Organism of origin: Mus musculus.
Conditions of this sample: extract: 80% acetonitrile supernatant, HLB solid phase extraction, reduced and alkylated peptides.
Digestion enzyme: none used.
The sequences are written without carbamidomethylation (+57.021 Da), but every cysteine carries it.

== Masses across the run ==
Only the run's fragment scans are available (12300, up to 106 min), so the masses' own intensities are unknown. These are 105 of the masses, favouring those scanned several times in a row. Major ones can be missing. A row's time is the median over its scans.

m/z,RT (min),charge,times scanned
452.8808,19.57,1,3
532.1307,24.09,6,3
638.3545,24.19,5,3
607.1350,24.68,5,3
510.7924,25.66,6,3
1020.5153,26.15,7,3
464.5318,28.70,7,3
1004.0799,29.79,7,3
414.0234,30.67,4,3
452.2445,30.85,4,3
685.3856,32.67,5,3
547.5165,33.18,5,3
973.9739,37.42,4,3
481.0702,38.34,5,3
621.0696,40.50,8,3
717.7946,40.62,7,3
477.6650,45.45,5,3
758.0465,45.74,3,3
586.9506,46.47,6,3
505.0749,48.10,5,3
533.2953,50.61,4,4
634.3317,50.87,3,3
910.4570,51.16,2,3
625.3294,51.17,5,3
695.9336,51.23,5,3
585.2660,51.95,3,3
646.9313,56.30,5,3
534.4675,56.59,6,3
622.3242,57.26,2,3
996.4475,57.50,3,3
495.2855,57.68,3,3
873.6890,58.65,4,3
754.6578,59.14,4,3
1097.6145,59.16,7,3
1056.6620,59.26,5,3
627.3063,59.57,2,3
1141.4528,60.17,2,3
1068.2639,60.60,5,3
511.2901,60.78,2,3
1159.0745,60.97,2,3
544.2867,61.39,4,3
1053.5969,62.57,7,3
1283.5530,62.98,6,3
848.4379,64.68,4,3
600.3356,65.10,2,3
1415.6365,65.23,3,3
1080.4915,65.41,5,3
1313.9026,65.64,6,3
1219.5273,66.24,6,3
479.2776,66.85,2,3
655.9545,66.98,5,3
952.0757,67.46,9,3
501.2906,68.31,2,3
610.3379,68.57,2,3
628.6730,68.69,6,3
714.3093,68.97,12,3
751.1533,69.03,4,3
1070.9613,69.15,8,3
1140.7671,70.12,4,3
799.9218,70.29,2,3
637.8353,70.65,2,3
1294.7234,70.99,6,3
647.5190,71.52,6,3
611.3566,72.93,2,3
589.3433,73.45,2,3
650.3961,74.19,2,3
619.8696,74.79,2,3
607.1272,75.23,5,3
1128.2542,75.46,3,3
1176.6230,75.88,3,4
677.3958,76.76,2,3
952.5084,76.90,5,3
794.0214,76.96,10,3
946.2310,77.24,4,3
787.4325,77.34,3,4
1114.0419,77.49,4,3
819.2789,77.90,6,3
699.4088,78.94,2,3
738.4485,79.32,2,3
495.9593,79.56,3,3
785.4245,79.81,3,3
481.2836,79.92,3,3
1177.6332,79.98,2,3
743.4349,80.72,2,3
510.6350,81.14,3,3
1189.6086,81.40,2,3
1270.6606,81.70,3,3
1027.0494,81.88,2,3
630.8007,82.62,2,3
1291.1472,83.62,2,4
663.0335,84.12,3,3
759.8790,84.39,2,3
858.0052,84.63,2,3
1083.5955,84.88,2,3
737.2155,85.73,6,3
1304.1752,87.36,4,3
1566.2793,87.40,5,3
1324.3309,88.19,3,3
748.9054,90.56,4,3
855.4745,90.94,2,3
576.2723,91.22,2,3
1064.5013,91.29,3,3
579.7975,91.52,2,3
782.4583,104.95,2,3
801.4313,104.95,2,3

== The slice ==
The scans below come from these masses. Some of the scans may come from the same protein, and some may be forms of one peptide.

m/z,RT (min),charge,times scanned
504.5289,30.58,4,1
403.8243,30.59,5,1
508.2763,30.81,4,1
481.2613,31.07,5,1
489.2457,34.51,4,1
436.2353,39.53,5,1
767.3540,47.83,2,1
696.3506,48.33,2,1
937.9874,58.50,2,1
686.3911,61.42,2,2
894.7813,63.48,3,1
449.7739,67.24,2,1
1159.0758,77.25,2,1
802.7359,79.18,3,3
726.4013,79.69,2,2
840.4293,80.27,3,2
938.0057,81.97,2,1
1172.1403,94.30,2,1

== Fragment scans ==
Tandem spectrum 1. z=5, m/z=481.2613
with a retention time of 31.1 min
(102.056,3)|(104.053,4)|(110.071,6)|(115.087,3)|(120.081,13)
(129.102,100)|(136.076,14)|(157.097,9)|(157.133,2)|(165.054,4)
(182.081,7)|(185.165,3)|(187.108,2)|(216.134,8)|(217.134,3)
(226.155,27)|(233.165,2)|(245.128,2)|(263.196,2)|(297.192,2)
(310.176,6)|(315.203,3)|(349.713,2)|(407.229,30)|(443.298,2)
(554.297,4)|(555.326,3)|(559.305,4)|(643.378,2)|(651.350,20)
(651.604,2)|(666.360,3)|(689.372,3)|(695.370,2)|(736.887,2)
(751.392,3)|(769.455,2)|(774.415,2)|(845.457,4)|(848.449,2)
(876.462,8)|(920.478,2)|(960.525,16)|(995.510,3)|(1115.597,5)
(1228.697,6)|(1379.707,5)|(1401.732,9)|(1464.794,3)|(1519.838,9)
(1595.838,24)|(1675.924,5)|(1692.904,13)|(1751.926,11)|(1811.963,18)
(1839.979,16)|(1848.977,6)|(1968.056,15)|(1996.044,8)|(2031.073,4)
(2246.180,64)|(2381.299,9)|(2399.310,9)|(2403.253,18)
ID: GVSKVKEAMAPKHKEMPFPKY
Confidence: very likely, 90%
Also possible: none in contention
Fragment assignments:
- 182.081: y1
- 310.176: y2
- 407.229: y3
- 554.297: y4
- 651.350: y5
- 1401.732: y11
- 736.887: y12^2
- 2246.180: y19
- 157.097: b2
- 1751.926: b16
- 876.462: b16^2
- 1848.977: b17
- 1996.044: b18
- 129.102: a2
- 216.134: a3
- 1968.056: a18
- 187.108: int VS
- 217.134: int PF-CO
- 226.155: int PK
- 245.128: int PF
- 297.192: int APK
- 315.203: int VSK
- 443.298: int SKVK
- 751.392: int PKHKEM
- 102.056: immonium E
- 104.053: immonium M
- 110.071: immonium H
- 120.081: immonium F
- 136.076: immonium Y

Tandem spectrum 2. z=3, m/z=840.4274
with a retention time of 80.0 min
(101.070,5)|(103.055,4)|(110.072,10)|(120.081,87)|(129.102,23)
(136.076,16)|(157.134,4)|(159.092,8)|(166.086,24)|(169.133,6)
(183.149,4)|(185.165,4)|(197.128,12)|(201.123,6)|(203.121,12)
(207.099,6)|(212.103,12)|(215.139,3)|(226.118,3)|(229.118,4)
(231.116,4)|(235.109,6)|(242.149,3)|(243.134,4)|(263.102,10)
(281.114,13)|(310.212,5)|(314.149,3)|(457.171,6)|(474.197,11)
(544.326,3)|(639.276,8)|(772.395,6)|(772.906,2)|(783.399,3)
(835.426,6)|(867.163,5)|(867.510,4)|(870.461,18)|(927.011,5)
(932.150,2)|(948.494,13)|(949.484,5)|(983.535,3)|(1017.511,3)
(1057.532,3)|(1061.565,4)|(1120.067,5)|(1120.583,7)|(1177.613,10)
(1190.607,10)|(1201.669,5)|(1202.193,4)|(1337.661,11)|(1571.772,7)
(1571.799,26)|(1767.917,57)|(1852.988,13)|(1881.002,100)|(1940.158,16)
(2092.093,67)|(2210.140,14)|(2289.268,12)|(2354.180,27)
ID: LIRTYWDLEFPHPVLPNFDF
Confidence: very likely, 90%
Also possible: none in contention
Fragment assignments:
- 166.086: y1
- 281.114: y2
- 639.276: y5
- 948.494: b7
- 1061.565: b8
- 1190.607: b9
- 1571.799: b12
- 1767.917: b14
- 1881.002: b15
- 2092.093: b17
- 1120.067: b18^2
- 2354.180: b19
- 1177.613: b19^2
- 263.102: y2-H2O
- 169.133: int PV-CO
- 197.128: int PV
- 201.123: int DL-CO
- 212.103: int PN
- 215.139: int LE-CO
- 229.118: int DL
- 243.134: int LE
- 310.212: int PVL
- 474.197: int PNFD
- 544.326: int PHPVL
- 110.072: immonium H
- 120.081: immonium F
- 136.076: immonium Y
- 159.092: immonium W

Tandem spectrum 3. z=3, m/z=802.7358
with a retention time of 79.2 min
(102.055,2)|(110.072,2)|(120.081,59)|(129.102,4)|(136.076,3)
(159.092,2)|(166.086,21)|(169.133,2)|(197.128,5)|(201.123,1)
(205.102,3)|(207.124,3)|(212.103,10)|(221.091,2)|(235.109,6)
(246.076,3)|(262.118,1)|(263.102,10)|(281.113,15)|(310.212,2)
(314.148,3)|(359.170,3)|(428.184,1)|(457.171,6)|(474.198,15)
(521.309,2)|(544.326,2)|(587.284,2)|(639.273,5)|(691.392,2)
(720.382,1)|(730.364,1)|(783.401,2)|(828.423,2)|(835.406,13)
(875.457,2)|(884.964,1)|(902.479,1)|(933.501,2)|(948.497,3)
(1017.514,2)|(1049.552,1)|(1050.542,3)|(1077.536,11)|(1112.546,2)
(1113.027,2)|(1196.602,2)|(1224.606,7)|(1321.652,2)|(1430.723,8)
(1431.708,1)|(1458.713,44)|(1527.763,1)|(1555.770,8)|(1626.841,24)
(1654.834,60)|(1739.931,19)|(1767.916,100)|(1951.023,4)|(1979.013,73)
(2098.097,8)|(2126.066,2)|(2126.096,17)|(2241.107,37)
Compared with scan 2, this peptide measures about 113.07 Da lighter. Recurring here: that scan's y1, y2 and y5. Moved by the same mass: scan 2's b7 to 835.406 (b6 here), b8 to 948.497 (b7 here), b9 to 1077.536 (b8 here), b12 to 1458.713 (b11 here), b14 to 1654.834 (b13 here).
ID: IRTYWDLEFPHPVLPNFDF
Confidence: near certain, 99%
Also possible: none in contention
Fragment assignments:
- 166.086: y1
- 281.113: y2
- 428.184: y3
- 639.273: y5
- 720.382: b5
- 835.406: b6
- 948.497: b7
- 1077.536: b8
- 1224.606: b9
- 1321.652: b10
- 1458.713: b11
- 1555.770: b12
- 1654.834: b13
- 1767.916: b14
- 1979.013: b16
- 2126.096: b17
- 2241.107: b18
- 263.102: y2-H2O
- 875.457: b14-H2O^2
- 1112.546: b18-NH3^2
- 1196.602: a9
- 1430.723: a11
- 1527.763: a12
- 1626.841: a13
- 1739.931: a14
- 1951.023: a16
- 2098.097: a17
- 169.133: int PV-CO
- 197.128: int PV
- 212.103: int PN
- 262.118: int NF
- 310.212: int PVL
- 359.170: int PNF
- 474.198: int PNFD
- 521.309: int PVLPN
- 544.326: int PHPVL
- 102.055: immonium E
- 110.072: immonium H
- 120.081: immonium F
- 136.076: immonium Y
- 159.092: immonium W

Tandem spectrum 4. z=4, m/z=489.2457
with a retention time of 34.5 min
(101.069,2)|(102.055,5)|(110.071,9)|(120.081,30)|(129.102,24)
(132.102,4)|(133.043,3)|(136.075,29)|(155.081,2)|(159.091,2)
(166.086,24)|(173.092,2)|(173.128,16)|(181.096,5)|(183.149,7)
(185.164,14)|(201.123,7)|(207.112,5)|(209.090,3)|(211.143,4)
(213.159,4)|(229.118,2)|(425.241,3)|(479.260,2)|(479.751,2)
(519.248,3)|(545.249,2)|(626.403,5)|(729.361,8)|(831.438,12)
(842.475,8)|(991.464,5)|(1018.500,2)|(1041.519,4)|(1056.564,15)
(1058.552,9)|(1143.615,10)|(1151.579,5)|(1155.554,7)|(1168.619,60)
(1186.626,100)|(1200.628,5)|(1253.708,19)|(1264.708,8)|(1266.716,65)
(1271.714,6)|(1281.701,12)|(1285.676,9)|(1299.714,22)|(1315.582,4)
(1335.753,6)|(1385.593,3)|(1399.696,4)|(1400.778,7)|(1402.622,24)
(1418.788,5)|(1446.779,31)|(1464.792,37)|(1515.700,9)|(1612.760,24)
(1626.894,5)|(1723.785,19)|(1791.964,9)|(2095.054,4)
ID: LVEPISCHAWNKDRTQ
Confidence: near certain, 99%
Also possible: none in contention
Fragment assignments:
- 519.248: y4
- 1018.500: y8
- 1155.554: y9
- 1315.582: y10
- 1402.622: y11
- 1515.700: y12
- 1612.760: y13
- 213.159: b2
- 1385.593: y11-NH3
- 1723.785: y14-H2O
- 185.164: a2
- 101.069: immonium Q
- 102.055: immonium E
- 110.071: immonium H
- 133.043: immonium C(cam)
- 159.091: immonium W

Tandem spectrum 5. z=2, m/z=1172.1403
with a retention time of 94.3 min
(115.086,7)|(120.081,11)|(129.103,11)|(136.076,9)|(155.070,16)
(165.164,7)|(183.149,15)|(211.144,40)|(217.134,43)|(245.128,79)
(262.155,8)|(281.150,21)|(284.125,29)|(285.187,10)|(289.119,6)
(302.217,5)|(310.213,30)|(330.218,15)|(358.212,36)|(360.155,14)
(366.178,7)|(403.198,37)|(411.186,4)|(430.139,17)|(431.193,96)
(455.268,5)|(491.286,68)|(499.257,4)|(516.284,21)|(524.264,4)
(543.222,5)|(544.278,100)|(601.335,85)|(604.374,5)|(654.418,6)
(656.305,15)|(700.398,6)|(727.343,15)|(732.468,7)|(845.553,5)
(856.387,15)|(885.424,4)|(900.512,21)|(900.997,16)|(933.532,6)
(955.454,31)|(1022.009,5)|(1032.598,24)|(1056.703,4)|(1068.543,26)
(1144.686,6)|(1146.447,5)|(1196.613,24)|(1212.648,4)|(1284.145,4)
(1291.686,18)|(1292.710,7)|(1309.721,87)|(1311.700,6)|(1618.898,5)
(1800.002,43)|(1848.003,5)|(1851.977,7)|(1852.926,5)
ID: ADPFIPCGDLLAEVLKIPLVY
Confidence: very likely, 90%
Also possible: none in contention
Fragment assignments:
- 281.150: y2
- 491.286: y4
- 604.374: y5
- 732.468: y6
- 845.553: y7
- 1800.002: y16
- 900.512: y16^2
- 284.125: b3
- 431.193: b4
- 544.278: b5
- 403.198: a4
- 516.284: a5
- 310.213: int PLV
- 358.212: int PFI
- 360.155: int DPF
- 430.139: int PCGD
- 455.268: int PFIP
- 543.222: int PCGDL
- 656.305: int PCGDLL
- 120.081: immonium F
- 136.076: immonium Y

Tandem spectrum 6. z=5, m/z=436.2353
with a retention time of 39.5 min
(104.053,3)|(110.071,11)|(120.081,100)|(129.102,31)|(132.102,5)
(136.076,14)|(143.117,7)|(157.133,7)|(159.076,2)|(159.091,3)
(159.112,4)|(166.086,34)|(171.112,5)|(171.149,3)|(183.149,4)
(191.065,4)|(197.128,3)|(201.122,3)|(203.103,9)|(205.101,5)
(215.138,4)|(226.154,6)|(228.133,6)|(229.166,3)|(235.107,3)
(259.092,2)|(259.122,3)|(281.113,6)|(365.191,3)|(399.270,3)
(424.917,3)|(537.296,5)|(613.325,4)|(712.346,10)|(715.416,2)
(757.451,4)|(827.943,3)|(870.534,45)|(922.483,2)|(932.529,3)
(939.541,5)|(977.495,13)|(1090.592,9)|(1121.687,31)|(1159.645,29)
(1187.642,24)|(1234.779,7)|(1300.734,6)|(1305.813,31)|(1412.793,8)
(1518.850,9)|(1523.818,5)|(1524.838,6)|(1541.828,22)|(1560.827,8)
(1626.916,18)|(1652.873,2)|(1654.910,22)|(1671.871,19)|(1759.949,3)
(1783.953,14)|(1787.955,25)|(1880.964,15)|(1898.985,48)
ID: IGGLHCRPAKPLPKEIEDF
Confidence: very likely, 90%
Also possible: none in contention
Fragment assignments:
- 166.086: y1
- 281.113: y2
- 171.112: b2
- 228.133: b3
- 1090.592: b10
- 1187.642: b11
- 1300.734: b12
- 1654.910: b15
- 143.117: a2
- 1159.645: a11
- 1626.916: a15
- 365.191: int GGLH
- 712.346: int PKEIED
- 110.071: immonium H
- 120.081: immonium F

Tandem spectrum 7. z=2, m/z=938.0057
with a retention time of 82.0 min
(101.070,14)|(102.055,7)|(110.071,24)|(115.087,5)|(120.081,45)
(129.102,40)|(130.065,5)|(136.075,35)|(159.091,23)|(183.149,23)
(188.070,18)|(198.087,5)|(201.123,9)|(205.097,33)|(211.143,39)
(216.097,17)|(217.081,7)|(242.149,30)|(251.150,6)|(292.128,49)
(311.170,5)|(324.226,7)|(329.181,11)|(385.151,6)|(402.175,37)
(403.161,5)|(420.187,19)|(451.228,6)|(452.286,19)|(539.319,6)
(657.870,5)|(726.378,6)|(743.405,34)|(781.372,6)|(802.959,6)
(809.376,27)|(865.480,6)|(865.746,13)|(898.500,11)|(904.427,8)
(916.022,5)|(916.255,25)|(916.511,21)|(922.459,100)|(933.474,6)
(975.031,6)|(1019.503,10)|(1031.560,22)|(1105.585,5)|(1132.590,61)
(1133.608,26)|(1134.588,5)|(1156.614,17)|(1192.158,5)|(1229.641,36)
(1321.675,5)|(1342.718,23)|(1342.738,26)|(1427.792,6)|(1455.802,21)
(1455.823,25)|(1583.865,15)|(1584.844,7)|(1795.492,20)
ID: TDVENLHLPLPLLQSW
Confidence: near certain, 99%
Also possible: none in contention
Fragment assignments:
- 205.097: y1
- 292.128: y2
- 420.187: y3
- 743.405: y6
- 217.081: b2
- 809.376: b7
- 922.459: b8
- 1019.503: b9
- 1132.590: b10
- 1229.641: b11
- 1342.738: b12
- 1455.823: b13
- 1583.865: b14
- 402.175: y3-H2O
- 403.161: y3-NH3
- 726.378: y6-NH3
- 183.149: int LP-CO
- 198.087: int QS-H2O
- 211.143: int LP
- 216.097: int QS
- 242.149: int LQ
- 251.150: int LH
- 311.170: int LQS-H2O
- 324.226: int LPL
- 329.181: int LQS
- 452.286: int PLLQ
- 539.319: int PLLQS
- 101.070: immonium Q
- 102.055: immonium E
- 110.071: immonium H
- 159.091: immonium W

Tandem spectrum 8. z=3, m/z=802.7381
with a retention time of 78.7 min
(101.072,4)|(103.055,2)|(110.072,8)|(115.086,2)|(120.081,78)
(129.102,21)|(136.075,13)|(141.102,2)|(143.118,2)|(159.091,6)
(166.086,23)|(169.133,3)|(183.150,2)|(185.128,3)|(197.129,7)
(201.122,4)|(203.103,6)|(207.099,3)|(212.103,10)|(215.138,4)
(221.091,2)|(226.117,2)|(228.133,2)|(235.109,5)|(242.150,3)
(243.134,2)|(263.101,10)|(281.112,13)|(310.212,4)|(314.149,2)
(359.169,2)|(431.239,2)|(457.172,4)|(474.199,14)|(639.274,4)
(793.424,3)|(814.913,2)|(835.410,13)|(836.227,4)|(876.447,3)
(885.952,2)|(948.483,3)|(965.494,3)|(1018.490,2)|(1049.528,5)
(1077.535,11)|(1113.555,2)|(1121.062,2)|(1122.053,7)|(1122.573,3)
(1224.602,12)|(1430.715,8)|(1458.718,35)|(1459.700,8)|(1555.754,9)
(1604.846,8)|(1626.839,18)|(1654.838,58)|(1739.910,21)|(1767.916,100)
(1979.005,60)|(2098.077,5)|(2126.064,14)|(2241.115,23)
Same precursor as scan 3. The peaks in common include that scan's b13, b14, b16, b17, b18, y1, y2 and y5.
ID: IRTYWDLEFPHPVLPNFDF
Confidence: near certain, 98%
Also possible: none in contention
Fragment assignments:
- 166.086: y1
- 281.112: y2
- 639.274: y5
- 1018.490: y16^2
- 835.410: b6
- 948.483: b7
- 1077.535: b8
- 1224.602: b9
- 1458.718: b11
- 1555.754: b12
- 1654.838: b13
- 1767.916: b14
- 1979.005: b16
- 2126.064: b17
- 2241.115: b18
- 1121.062: b18^2
- 263.101: y2-H2O
- 1430.715: a11
- 1626.839: a13
- 2098.077: a17
- 169.133: int PV-CO
- 197.129: int PV
- 212.103: int PN
- 215.138: int LE-CO
- 243.134: int LE
- 310.212: int PVL
- 359.169: int PNF
- 431.239: int PHPV
- 474.199: int PNFD
- 110.072: immonium H
- 120.081: immonium F
- 136.075: immonium Y
- 159.091: immonium W

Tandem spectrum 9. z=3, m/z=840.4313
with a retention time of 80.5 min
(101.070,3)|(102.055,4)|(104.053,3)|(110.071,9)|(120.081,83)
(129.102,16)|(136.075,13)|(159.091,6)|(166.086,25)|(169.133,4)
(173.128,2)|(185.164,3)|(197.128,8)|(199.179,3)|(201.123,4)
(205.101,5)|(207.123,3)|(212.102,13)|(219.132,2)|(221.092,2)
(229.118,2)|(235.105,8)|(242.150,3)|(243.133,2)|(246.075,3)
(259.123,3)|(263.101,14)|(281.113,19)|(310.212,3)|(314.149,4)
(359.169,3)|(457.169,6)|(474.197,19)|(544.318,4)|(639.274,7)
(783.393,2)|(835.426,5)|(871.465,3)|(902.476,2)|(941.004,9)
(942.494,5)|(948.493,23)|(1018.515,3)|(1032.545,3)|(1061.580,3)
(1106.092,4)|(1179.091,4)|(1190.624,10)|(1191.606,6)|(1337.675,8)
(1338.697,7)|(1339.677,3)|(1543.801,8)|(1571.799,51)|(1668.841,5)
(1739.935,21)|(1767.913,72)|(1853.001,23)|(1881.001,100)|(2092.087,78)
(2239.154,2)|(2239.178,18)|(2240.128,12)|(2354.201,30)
Same precursor as scan 2. Shared peaks include that scan's b12, b14, b15, b17, b19, y1, y2 and y5.
ID: LIRTYWDLEFPHPVLPNFDF
Confidence: near certain, 99%
Also possible: none in contention
Fragment assignments:
- 166.086: y1
- 281.113: y2
- 639.274: y5
- 948.493: b7
- 1061.580: b8
- 1190.624: b9
- 1337.675: b10
- 1571.799: b12
- 1668.841: b13
- 1767.913: b14
- 1881.001: b15
- 941.004: b15^2
- 2092.087: b17
- 2239.178: b18
- 2354.201: b19
- 263.101: y2-H2O
- 199.179: a2
- 1543.801: a12
- 1853.001: a15
- 169.133: int PV-CO
- 197.128: int PV
- 201.123: int DL-CO
- 212.102: int PN
- 229.118: int DL
- 243.133: int LE
- 310.212: int PVL
- 359.169: int PNF
- 474.197: int PNFD
- 102.055: immonium E
- 110.071: immonium H
- 120.081: immonium F
- 136.075: immonium Y
- 159.091: immonium W

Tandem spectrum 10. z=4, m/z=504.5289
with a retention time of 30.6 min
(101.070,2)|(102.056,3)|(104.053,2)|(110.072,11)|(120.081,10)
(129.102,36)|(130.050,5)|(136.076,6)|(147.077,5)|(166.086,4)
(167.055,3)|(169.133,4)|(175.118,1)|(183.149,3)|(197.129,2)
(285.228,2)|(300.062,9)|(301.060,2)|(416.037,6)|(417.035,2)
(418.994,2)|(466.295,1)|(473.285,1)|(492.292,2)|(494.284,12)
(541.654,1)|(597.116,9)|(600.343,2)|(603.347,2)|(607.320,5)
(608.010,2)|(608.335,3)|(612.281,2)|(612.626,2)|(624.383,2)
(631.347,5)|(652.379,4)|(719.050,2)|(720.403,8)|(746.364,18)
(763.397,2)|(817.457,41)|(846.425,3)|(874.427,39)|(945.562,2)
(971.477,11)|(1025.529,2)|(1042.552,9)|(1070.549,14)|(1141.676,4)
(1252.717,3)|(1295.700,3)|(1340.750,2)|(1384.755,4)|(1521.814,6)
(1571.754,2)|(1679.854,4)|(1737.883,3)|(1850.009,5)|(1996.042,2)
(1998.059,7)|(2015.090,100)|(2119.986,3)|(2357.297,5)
ID: SRIHHDQPVKPLDRAVF
Confidence: near certain, 99%
Also possible: none in contention
Fragment assignments:
- 166.086: y1
- 492.292: y4
- 607.320: y5
- 720.403: y6
- 817.457: y7
- 945.562: y8
- 473.285: y8^2
- 1141.676: y10
- 1384.755: y12
- 1521.814: y13
- 494.284: b4
- 631.347: b5
- 746.364: b6
- 874.427: b7
- 971.477: b8
- 1070.549: b9
- 1295.700: b11
- 1850.009: b16
- 1252.717: y11-NH3
- 603.347: a5
- 1042.552: a9
- 2015.090: precursor
- 169.133: int PV-CO
- 197.129: int PV
- 652.379: int PLDRAV
- 101.070: immonium Q
- 110.072: immonium H
- 120.081: immonium F

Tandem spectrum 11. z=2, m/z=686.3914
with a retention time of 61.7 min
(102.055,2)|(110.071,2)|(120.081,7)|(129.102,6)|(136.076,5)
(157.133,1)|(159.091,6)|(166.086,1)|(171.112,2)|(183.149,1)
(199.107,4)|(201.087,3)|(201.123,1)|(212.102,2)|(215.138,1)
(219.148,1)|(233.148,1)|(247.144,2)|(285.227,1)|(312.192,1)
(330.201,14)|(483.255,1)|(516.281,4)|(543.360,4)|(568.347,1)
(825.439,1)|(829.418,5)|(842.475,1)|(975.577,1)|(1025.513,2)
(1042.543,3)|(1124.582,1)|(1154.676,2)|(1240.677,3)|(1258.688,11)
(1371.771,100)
ID: [Acetyl]-ASPLRFDGRVVL
Confidence: very likely, 90%
Also possible: none in contention
Fragment assignments:
- 543.360: y5
- 201.087: b2
- 829.418: b7
- 1042.543: b9
- 1240.677: b11
- 1154.676: y10-NH3
- 1025.513: b9-NH3
- 1124.582: b10-NH3
- 1371.771: precursor
- 120.081: immonium F

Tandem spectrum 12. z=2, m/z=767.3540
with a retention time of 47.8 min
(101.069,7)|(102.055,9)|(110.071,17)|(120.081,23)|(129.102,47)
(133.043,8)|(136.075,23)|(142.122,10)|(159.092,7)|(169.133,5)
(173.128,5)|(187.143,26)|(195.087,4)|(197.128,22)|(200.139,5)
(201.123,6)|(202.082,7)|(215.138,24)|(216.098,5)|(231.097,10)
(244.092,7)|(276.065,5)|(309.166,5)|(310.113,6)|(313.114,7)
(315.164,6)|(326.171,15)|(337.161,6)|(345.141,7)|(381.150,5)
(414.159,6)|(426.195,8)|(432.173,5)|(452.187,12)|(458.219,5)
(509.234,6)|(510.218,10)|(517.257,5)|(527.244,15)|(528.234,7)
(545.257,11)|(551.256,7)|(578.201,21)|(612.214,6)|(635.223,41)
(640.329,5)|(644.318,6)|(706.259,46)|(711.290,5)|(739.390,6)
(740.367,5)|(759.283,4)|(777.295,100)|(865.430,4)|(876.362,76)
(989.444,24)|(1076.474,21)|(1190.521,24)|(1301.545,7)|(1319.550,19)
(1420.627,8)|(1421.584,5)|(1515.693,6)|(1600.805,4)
ID: ITENSLVAAGHDCF
Confidence: near certain, 99%
Also possible: none in contention
Fragment assignments:
- 578.201: y4
- 635.223: y5
- 706.259: y6
- 777.295: y7
- 876.362: y8
- 989.444: y9
- 1076.474: y10
- 1190.521: y11
- 1319.550: y12
- 1420.627: y13
- 215.138: b2
- 458.219: b4
- 545.257: b5
- 759.283: y7-H2O
- 1301.545: y12-H2O
- 197.128: b2-H2O
- 326.171: b3-H2O
- 527.244: b5-H2O
- 528.234: b5-NH3
- 640.329: b6-H2O
- 739.390: b7-H2O
- 187.143: a2
- 517.257: a5
- 173.128: int SL-CO
- 195.087: int GH
- 201.123: int SL
- 202.082: int NS
- 216.098: int EN-CO
- 231.097: int TE
- 244.092: int EN
- 276.065: int DC
- 310.113: int GHD
- 315.164: int NSL
- 337.161: int AAGH
- 345.141: int TEN
- 381.150: int AGHD
- 432.173: int TENS
- 102.055: immonium E
- 110.071: immonium H
- 120.081: immonium F
- 133.043: immonium C(cam)

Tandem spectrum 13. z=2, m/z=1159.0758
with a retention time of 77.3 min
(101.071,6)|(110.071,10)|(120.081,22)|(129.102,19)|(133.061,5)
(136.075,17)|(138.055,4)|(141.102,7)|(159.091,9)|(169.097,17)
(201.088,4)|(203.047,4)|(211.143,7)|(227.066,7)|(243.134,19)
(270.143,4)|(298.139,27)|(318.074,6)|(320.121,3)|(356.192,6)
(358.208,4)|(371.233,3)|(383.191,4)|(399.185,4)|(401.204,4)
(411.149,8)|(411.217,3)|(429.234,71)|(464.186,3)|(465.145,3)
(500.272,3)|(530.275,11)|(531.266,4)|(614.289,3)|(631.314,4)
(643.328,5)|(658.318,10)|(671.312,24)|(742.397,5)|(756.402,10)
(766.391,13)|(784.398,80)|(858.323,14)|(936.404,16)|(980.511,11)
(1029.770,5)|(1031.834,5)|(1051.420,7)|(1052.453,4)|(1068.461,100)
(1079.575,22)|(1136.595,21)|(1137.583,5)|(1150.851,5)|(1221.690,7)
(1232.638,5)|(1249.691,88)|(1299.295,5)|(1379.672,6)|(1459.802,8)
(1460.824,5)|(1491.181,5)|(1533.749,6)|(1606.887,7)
ID: EAIYHGIPVVGIPLFGDQYDN
Confidence: near certain, 99%
Also possible: none in contention
Fragment assignments:
- 133.061: y1
- 411.149: y3
- 858.323: y7
- 1068.461: y9
- 1533.749: y14
- 201.088: b2
- 614.289: b5
- 671.312: b6
- 784.398: b7
- 980.511: b9
- 1079.575: b10
- 1136.595: b11
- 1249.691: b12
- 1459.802: b14
- 1606.887: b15
- 1051.420: y9-NH3
- 766.391: b7-H2O
- 756.402: a7
- 1221.690: a12
- 211.143: int IP
- 320.121: int FGD
- 358.208: int PLF
- 658.318: int PLFGDQ
- 101.071: immonium Q
- 110.071: immonium H
- 120.081: immonium F
- 136.075: immonium Y

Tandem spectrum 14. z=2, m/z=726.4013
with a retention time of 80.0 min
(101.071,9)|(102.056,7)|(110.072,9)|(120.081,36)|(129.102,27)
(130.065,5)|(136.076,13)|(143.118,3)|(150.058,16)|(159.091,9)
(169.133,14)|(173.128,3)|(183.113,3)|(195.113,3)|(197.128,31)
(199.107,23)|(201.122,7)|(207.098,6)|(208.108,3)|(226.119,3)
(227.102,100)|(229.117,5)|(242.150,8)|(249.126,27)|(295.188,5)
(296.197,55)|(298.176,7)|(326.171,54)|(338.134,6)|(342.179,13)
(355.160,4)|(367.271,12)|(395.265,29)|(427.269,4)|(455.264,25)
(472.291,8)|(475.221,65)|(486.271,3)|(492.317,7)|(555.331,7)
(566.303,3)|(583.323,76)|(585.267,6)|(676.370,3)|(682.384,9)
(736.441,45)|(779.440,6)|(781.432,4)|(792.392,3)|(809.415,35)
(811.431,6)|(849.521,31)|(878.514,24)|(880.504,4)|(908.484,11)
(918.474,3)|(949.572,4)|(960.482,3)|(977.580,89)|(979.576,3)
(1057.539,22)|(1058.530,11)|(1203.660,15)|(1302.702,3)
ID: PVVVPPFLQPEVM
Confidence: near certain, 99%
Also possible: none in contention
Fragment assignments:
- 150.058: y1
- 249.126: y2
- 475.221: y4
- 960.482: y8
- 1057.539: y9
- 197.128: b2
- 296.197: b3
- 395.265: b4
- 492.317: b5
- 736.441: b7
- 849.521: b8
- 977.580: b9
- 585.267: y5-H2O
- 169.133: a2
- 367.271: a4
- 195.113: int PP
- 199.107: int PE-CO
- 201.122: int EV-CO
- 226.119: int QP
- 227.102: int PE
- 229.117: int EV
- 242.150: int LQ
- 326.171: int PEV
- 342.179: int PPF
- 355.160: int QPE
- 455.264: int PPFL
- 486.271: int PFLQ
- 583.323: int PPFLQ
- 101.071: immonium Q
- 102.056: immonium E
- 120.081: immonium F

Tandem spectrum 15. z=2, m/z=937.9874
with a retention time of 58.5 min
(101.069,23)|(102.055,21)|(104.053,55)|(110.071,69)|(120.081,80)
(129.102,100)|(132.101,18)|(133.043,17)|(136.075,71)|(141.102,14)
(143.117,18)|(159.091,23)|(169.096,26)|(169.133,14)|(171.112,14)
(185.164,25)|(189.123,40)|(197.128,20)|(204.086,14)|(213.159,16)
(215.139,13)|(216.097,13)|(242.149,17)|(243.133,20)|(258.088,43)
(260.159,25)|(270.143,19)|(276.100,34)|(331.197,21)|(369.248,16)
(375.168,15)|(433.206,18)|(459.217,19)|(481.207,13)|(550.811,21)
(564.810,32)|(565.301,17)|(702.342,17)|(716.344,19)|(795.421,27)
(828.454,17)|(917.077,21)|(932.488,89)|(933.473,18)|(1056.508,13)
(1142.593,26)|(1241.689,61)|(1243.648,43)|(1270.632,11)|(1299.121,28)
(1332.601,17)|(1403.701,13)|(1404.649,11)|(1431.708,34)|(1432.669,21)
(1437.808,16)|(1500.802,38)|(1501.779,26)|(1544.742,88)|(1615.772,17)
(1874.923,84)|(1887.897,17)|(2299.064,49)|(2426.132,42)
ID: GSMVGSITEERANVIAAGL
Confidence: near certain, 99%
Also possible: none in contention
Fragment assignments:
- 132.101: y1
- 189.123: y2
- 260.159: y3
- 331.197: y4
- 1243.648: y12
- 1500.802: y15
- 276.100: b3
- 375.168: b4
- 716.344: b14^2
- 171.112: y2-H2O
- 242.149: y3-H2O
- 258.088: b3-H2O
- 102.055: immonium E
- 104.053: immonium M

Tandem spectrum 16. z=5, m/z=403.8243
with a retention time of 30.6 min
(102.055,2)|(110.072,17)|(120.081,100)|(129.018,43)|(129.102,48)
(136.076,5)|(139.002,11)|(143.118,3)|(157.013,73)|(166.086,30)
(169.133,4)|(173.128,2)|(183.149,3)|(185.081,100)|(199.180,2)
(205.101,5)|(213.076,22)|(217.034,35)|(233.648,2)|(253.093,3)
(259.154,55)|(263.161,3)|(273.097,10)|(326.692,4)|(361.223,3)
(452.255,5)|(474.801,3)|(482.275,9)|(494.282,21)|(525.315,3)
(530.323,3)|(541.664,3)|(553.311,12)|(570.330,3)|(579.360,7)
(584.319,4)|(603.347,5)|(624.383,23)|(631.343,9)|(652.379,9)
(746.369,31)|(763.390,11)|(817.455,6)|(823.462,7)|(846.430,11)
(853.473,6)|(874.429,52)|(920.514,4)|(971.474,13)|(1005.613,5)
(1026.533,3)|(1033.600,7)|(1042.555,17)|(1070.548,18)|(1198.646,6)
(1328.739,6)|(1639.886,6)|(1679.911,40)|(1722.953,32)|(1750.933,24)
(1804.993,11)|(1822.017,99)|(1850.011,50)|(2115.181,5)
Same neutral mass as scan 10, in a different charge state and at about the same time. Recurring here: scan 10's b5, b6, b7, b8, b9, b16, y1 and y7.
ID: SRIHHDQPVKPLDRAVF
Confidence: near certain, 99%
Also possible: none in contention
Fragment assignments:
- 166.086: y1
- 817.455: y7
- 494.282: b4
- 631.343: b5
- 746.369: b6
- 874.429: b7
- 971.474: b8
- 1070.548: b9
- 1198.646: b10
- 1679.911: b14
- 1750.933: b15
- 584.319: b15^3
- 1850.011: b16
- 603.347: a5
- 846.430: a7
- 1042.555: a9
- 1722.953: a15
- 1822.017: a16
- 482.275: int PLDR
- 553.311: int PLDRA
- 652.379: int PLDRAV
- 110.072: immonium H
- 120.081: immonium F

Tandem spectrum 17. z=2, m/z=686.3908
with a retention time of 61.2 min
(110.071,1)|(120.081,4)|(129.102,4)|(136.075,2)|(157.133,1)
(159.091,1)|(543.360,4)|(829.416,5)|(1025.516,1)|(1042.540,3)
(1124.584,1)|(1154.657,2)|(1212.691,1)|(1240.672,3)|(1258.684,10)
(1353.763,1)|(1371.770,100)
Same precursor as scan 11. The peaks in common include scan 11's b7, b9, b11 and y5.
ID: [Acetyl]-ASPLRFDGRVVL
Confidence: very likely, 90%
Also possible: none in contention
Fragment assignments:
- 543.360: y5
- 829.416: b7
- 1042.540: b9
- 1240.672: b11
- 1154.657: y10-NH3
- 1025.516: b9-NH3
- 1124.584: b10-NH3
- 1212.691: a11
- 1371.770: precursor
- 120.081: immonium F

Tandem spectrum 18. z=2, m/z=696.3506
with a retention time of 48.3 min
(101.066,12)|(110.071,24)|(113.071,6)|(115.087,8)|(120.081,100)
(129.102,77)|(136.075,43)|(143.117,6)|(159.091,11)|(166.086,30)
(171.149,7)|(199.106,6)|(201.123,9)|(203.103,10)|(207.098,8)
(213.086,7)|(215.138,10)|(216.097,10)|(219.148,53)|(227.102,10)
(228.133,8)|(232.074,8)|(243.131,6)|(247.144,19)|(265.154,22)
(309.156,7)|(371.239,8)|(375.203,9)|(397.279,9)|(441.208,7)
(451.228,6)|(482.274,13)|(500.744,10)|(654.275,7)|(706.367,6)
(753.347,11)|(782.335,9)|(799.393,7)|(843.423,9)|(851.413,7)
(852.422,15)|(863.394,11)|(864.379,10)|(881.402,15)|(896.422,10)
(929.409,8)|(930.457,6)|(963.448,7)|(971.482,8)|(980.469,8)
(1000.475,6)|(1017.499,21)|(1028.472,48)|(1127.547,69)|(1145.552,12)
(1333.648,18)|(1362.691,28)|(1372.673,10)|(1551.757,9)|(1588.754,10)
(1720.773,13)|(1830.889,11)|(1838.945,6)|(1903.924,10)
ID: FVQSSGEHGVVVF
Confidence: near certain, 99%
Also possible: none in contention
Fragment assignments:
- 166.086: y1
- 265.154: y2
- 843.423: y8
- 930.457: y9
- 1017.499: y10
- 1145.552: y11
- 247.144: b2
- 375.203: b3
- 929.409: b9
- 1028.472: b10
- 1127.547: b11
- 219.148: a2
- 1000.475: a10
- 216.097: int QS
- 228.133: int VQ
- 110.071: immonium H
- 120.081: immonium F

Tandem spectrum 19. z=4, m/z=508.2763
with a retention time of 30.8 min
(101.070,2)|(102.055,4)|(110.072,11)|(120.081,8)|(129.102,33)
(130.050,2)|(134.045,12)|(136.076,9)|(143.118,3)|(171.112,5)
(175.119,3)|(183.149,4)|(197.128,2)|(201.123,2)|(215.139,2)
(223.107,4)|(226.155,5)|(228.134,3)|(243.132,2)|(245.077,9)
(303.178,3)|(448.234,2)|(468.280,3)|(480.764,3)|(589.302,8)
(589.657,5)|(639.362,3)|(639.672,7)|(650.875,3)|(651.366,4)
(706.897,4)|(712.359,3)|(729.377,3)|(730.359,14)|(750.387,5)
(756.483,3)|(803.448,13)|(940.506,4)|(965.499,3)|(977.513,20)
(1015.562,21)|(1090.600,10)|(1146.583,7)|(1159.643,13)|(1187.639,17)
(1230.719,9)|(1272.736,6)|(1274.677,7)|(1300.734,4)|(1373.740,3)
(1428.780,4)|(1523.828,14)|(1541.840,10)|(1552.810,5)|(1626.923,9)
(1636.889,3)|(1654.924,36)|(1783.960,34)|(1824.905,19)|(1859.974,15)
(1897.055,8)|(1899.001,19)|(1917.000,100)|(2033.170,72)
Compared with scan 6, this peptide measures about 147.06 Da lighter. The peaks in common include that scan's b2, b3, b10, b11, b12 and b15. Moved by the same mass: that scan's y2 to 134.045 (y1 here).
ID: IGGLHCRPAKPLPKEIED
Confidence: near certain, 99%
Also possible: none in contention
Fragment assignments:
- 134.045: y1
- 730.359: y6
- 940.506: y8
- 1552.810: y13
- 1859.974: y16
- 1917.000: y17
- 639.672: y17^3
- 171.112: b2
- 228.134: b3
- 1090.600: b10
- 1187.639: b11
- 1300.734: b12
- 650.875: b12^2
- 1654.924: b15
- 1897.055: b17
- 245.077: y2-H2O
- 712.359: y6-H2O
- 1899.001: y17-H2O
- 1636.889: b15-H2O
- 143.118: a2
- 1272.736: a12
- 1626.923: a15
- 215.139: int EI-CO
- 226.155: int KP
- 243.132: int EI
- 468.280: int LPKE
- 102.055: immonium E
- 110.072: immonium H

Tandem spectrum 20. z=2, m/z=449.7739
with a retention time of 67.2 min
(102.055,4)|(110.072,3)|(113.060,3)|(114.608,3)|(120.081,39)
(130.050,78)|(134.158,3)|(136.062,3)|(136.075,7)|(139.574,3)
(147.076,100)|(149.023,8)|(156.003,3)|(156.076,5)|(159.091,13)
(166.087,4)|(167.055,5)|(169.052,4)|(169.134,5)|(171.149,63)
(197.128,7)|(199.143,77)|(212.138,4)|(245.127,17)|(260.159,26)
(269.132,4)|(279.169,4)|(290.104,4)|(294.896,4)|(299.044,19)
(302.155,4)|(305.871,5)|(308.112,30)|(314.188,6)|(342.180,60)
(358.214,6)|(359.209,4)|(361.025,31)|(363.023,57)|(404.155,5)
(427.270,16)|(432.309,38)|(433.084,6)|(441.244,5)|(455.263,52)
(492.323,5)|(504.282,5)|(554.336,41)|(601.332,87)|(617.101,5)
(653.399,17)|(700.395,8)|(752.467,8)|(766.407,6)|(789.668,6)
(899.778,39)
ID: VVVPPFLQ
Confidence: very likely, 95%
Also possible: none in contention
Fragment assignments:
- 147.076: y1
- 260.159: y2
- 504.282: y4
- 601.332: y5
- 700.395: y6
- 199.143: b2
- 752.467: b7
- 130.050: y1-NH3
- 171.149: a2
- 169.134: int VP-CO
- 197.128: int VP
- 245.127: int PF
- 342.180: int PPF
- 358.214: int PFL
- 441.244: int VPPF
- 455.263: int PPFL
- 120.081: immonium F

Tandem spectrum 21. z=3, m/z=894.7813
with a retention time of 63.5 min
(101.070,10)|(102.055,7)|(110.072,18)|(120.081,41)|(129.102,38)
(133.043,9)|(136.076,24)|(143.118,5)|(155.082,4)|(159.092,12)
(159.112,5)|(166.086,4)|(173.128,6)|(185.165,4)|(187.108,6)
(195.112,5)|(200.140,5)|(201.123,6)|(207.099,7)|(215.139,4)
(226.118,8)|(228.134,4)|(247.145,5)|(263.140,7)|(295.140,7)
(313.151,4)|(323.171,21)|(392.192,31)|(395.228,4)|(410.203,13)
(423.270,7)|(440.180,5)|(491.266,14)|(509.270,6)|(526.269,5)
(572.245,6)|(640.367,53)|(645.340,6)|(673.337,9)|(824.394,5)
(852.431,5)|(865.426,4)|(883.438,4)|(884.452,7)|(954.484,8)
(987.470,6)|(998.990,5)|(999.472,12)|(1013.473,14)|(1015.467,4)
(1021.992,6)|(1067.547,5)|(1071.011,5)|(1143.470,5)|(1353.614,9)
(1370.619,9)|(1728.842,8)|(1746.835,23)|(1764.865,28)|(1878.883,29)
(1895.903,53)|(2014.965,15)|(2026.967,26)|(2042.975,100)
ID: QSWMHQPHQPLPPTVMFPPQSVL
Confidence: toss-up, 60%
Also possible: none in contention
Fragment assignments:
- 640.367: y6
- 1764.865: b15
- 1895.903: b16
- 2042.975: b17
- 1021.992: b17^2
- 1143.470: b9-NH3
- 572.245: b9-NH3^2
- 1353.614: b11-NH3
- 824.394: b14-H2O^2
- 1878.883: b16-NH3
- 1013.473: b17-NH3^2
- 101.070: a1
- 159.112: int SV-CO
- 173.128: int TV-CO
- 187.108: int SV
- 195.112: int PP
- 201.123: int TV
- 226.118: int QP
- 295.140: int PQS-H2O
- 313.151: int PQS
- 323.171: int PPQ
- 395.228: int PPTV
- 410.203: int PPQS
- 509.270: int PPQSV
- 526.269: int PPTVM
- 673.337: int PPTVMF
- 110.072: immonium H
- 120.081: immonium F
- 159.092: immonium W

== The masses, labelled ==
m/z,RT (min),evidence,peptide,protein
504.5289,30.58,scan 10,SRIHHDQPVKPLDRAVF,Ugt2b34 (or a close relative)
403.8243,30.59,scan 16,SRIHHDQPVKPLDRAVF,Ugt2b34 (or a close relative)
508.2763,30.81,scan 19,IGGLHCRPAKPLPKEIED,Ugt2b34
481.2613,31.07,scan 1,GVSKVKEAMAPKHKEMPFPKY,"CSN2 of Bos taurus, a contaminant"
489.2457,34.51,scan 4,LVEPISCHAWNKDRTQ,Arpc1b
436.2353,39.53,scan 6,IGGLHCRPAKPLPKEIEDF,Ugt2b34
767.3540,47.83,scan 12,ITENSLVAAGHDCF,Arpc1b
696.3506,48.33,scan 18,FVQSSGEHGVVVF,Ugt2b34
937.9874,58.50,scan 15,GSMVGSITEERANVIAAGL,Ugt2b34
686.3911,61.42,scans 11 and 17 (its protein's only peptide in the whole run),[Acetyl]-ASPLRFDGRVVL,Hsd17b4 (rests on one peptide)
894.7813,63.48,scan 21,QSWMHQPHQPLPPTVMFPPQSVL (uncertain),"CSN2 of Bos taurus, a contaminant, if the peptide is right"
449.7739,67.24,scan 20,VVVPPFLQ,"CSN2 of Bos taurus, a contaminant"
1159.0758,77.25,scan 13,EAIYHGIPVVGIPLFGDQYDN,Ugt2b34
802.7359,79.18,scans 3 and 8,IRTYWDLEFPHPVLPNFDF,Ugt2b34
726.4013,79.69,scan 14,PVVVPPFLQPEVM,"CSN2 of Bos taurus, a contaminant"
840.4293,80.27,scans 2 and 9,LIRTYWDLEFPHPVLPNFDF,Ugt2b34
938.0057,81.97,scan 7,TDVENLHLPLPLLQSW,"CSN2 of Bos taurus, a contaminant"
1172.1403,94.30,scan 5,ADPFIPCGDLLAEVLKIPLVY,Ugt2b34

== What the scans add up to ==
- Scans 1, 7, 14 and 20: 4 peptides of Beta-casein (CSN2, P02666, Bos taurus), a common contaminant. These scans cover residues 96-129 and 143-158 of its 224 residues. Scan 21 may belong here too.
- Scans 2, 3, 5, 6, 8, 9, 10, 13, 15, 16, 18 and 19: 9 peptides of UDP-glucuronosyltransferase (Ugt2b34, Q8K154). These scans cover residues 153-173, 260-310, 313-331, 385-405 and 449-465 of its 532 residues. 1 of the peptides could also come from a close relative.
- Scans 4 and 12: 2 peptides of Actin-related protein 2/3 complex subunit 1B (Arpc1b, Q9WV32). These scans cover residues 7-22 and 253-266 of its 372 residues.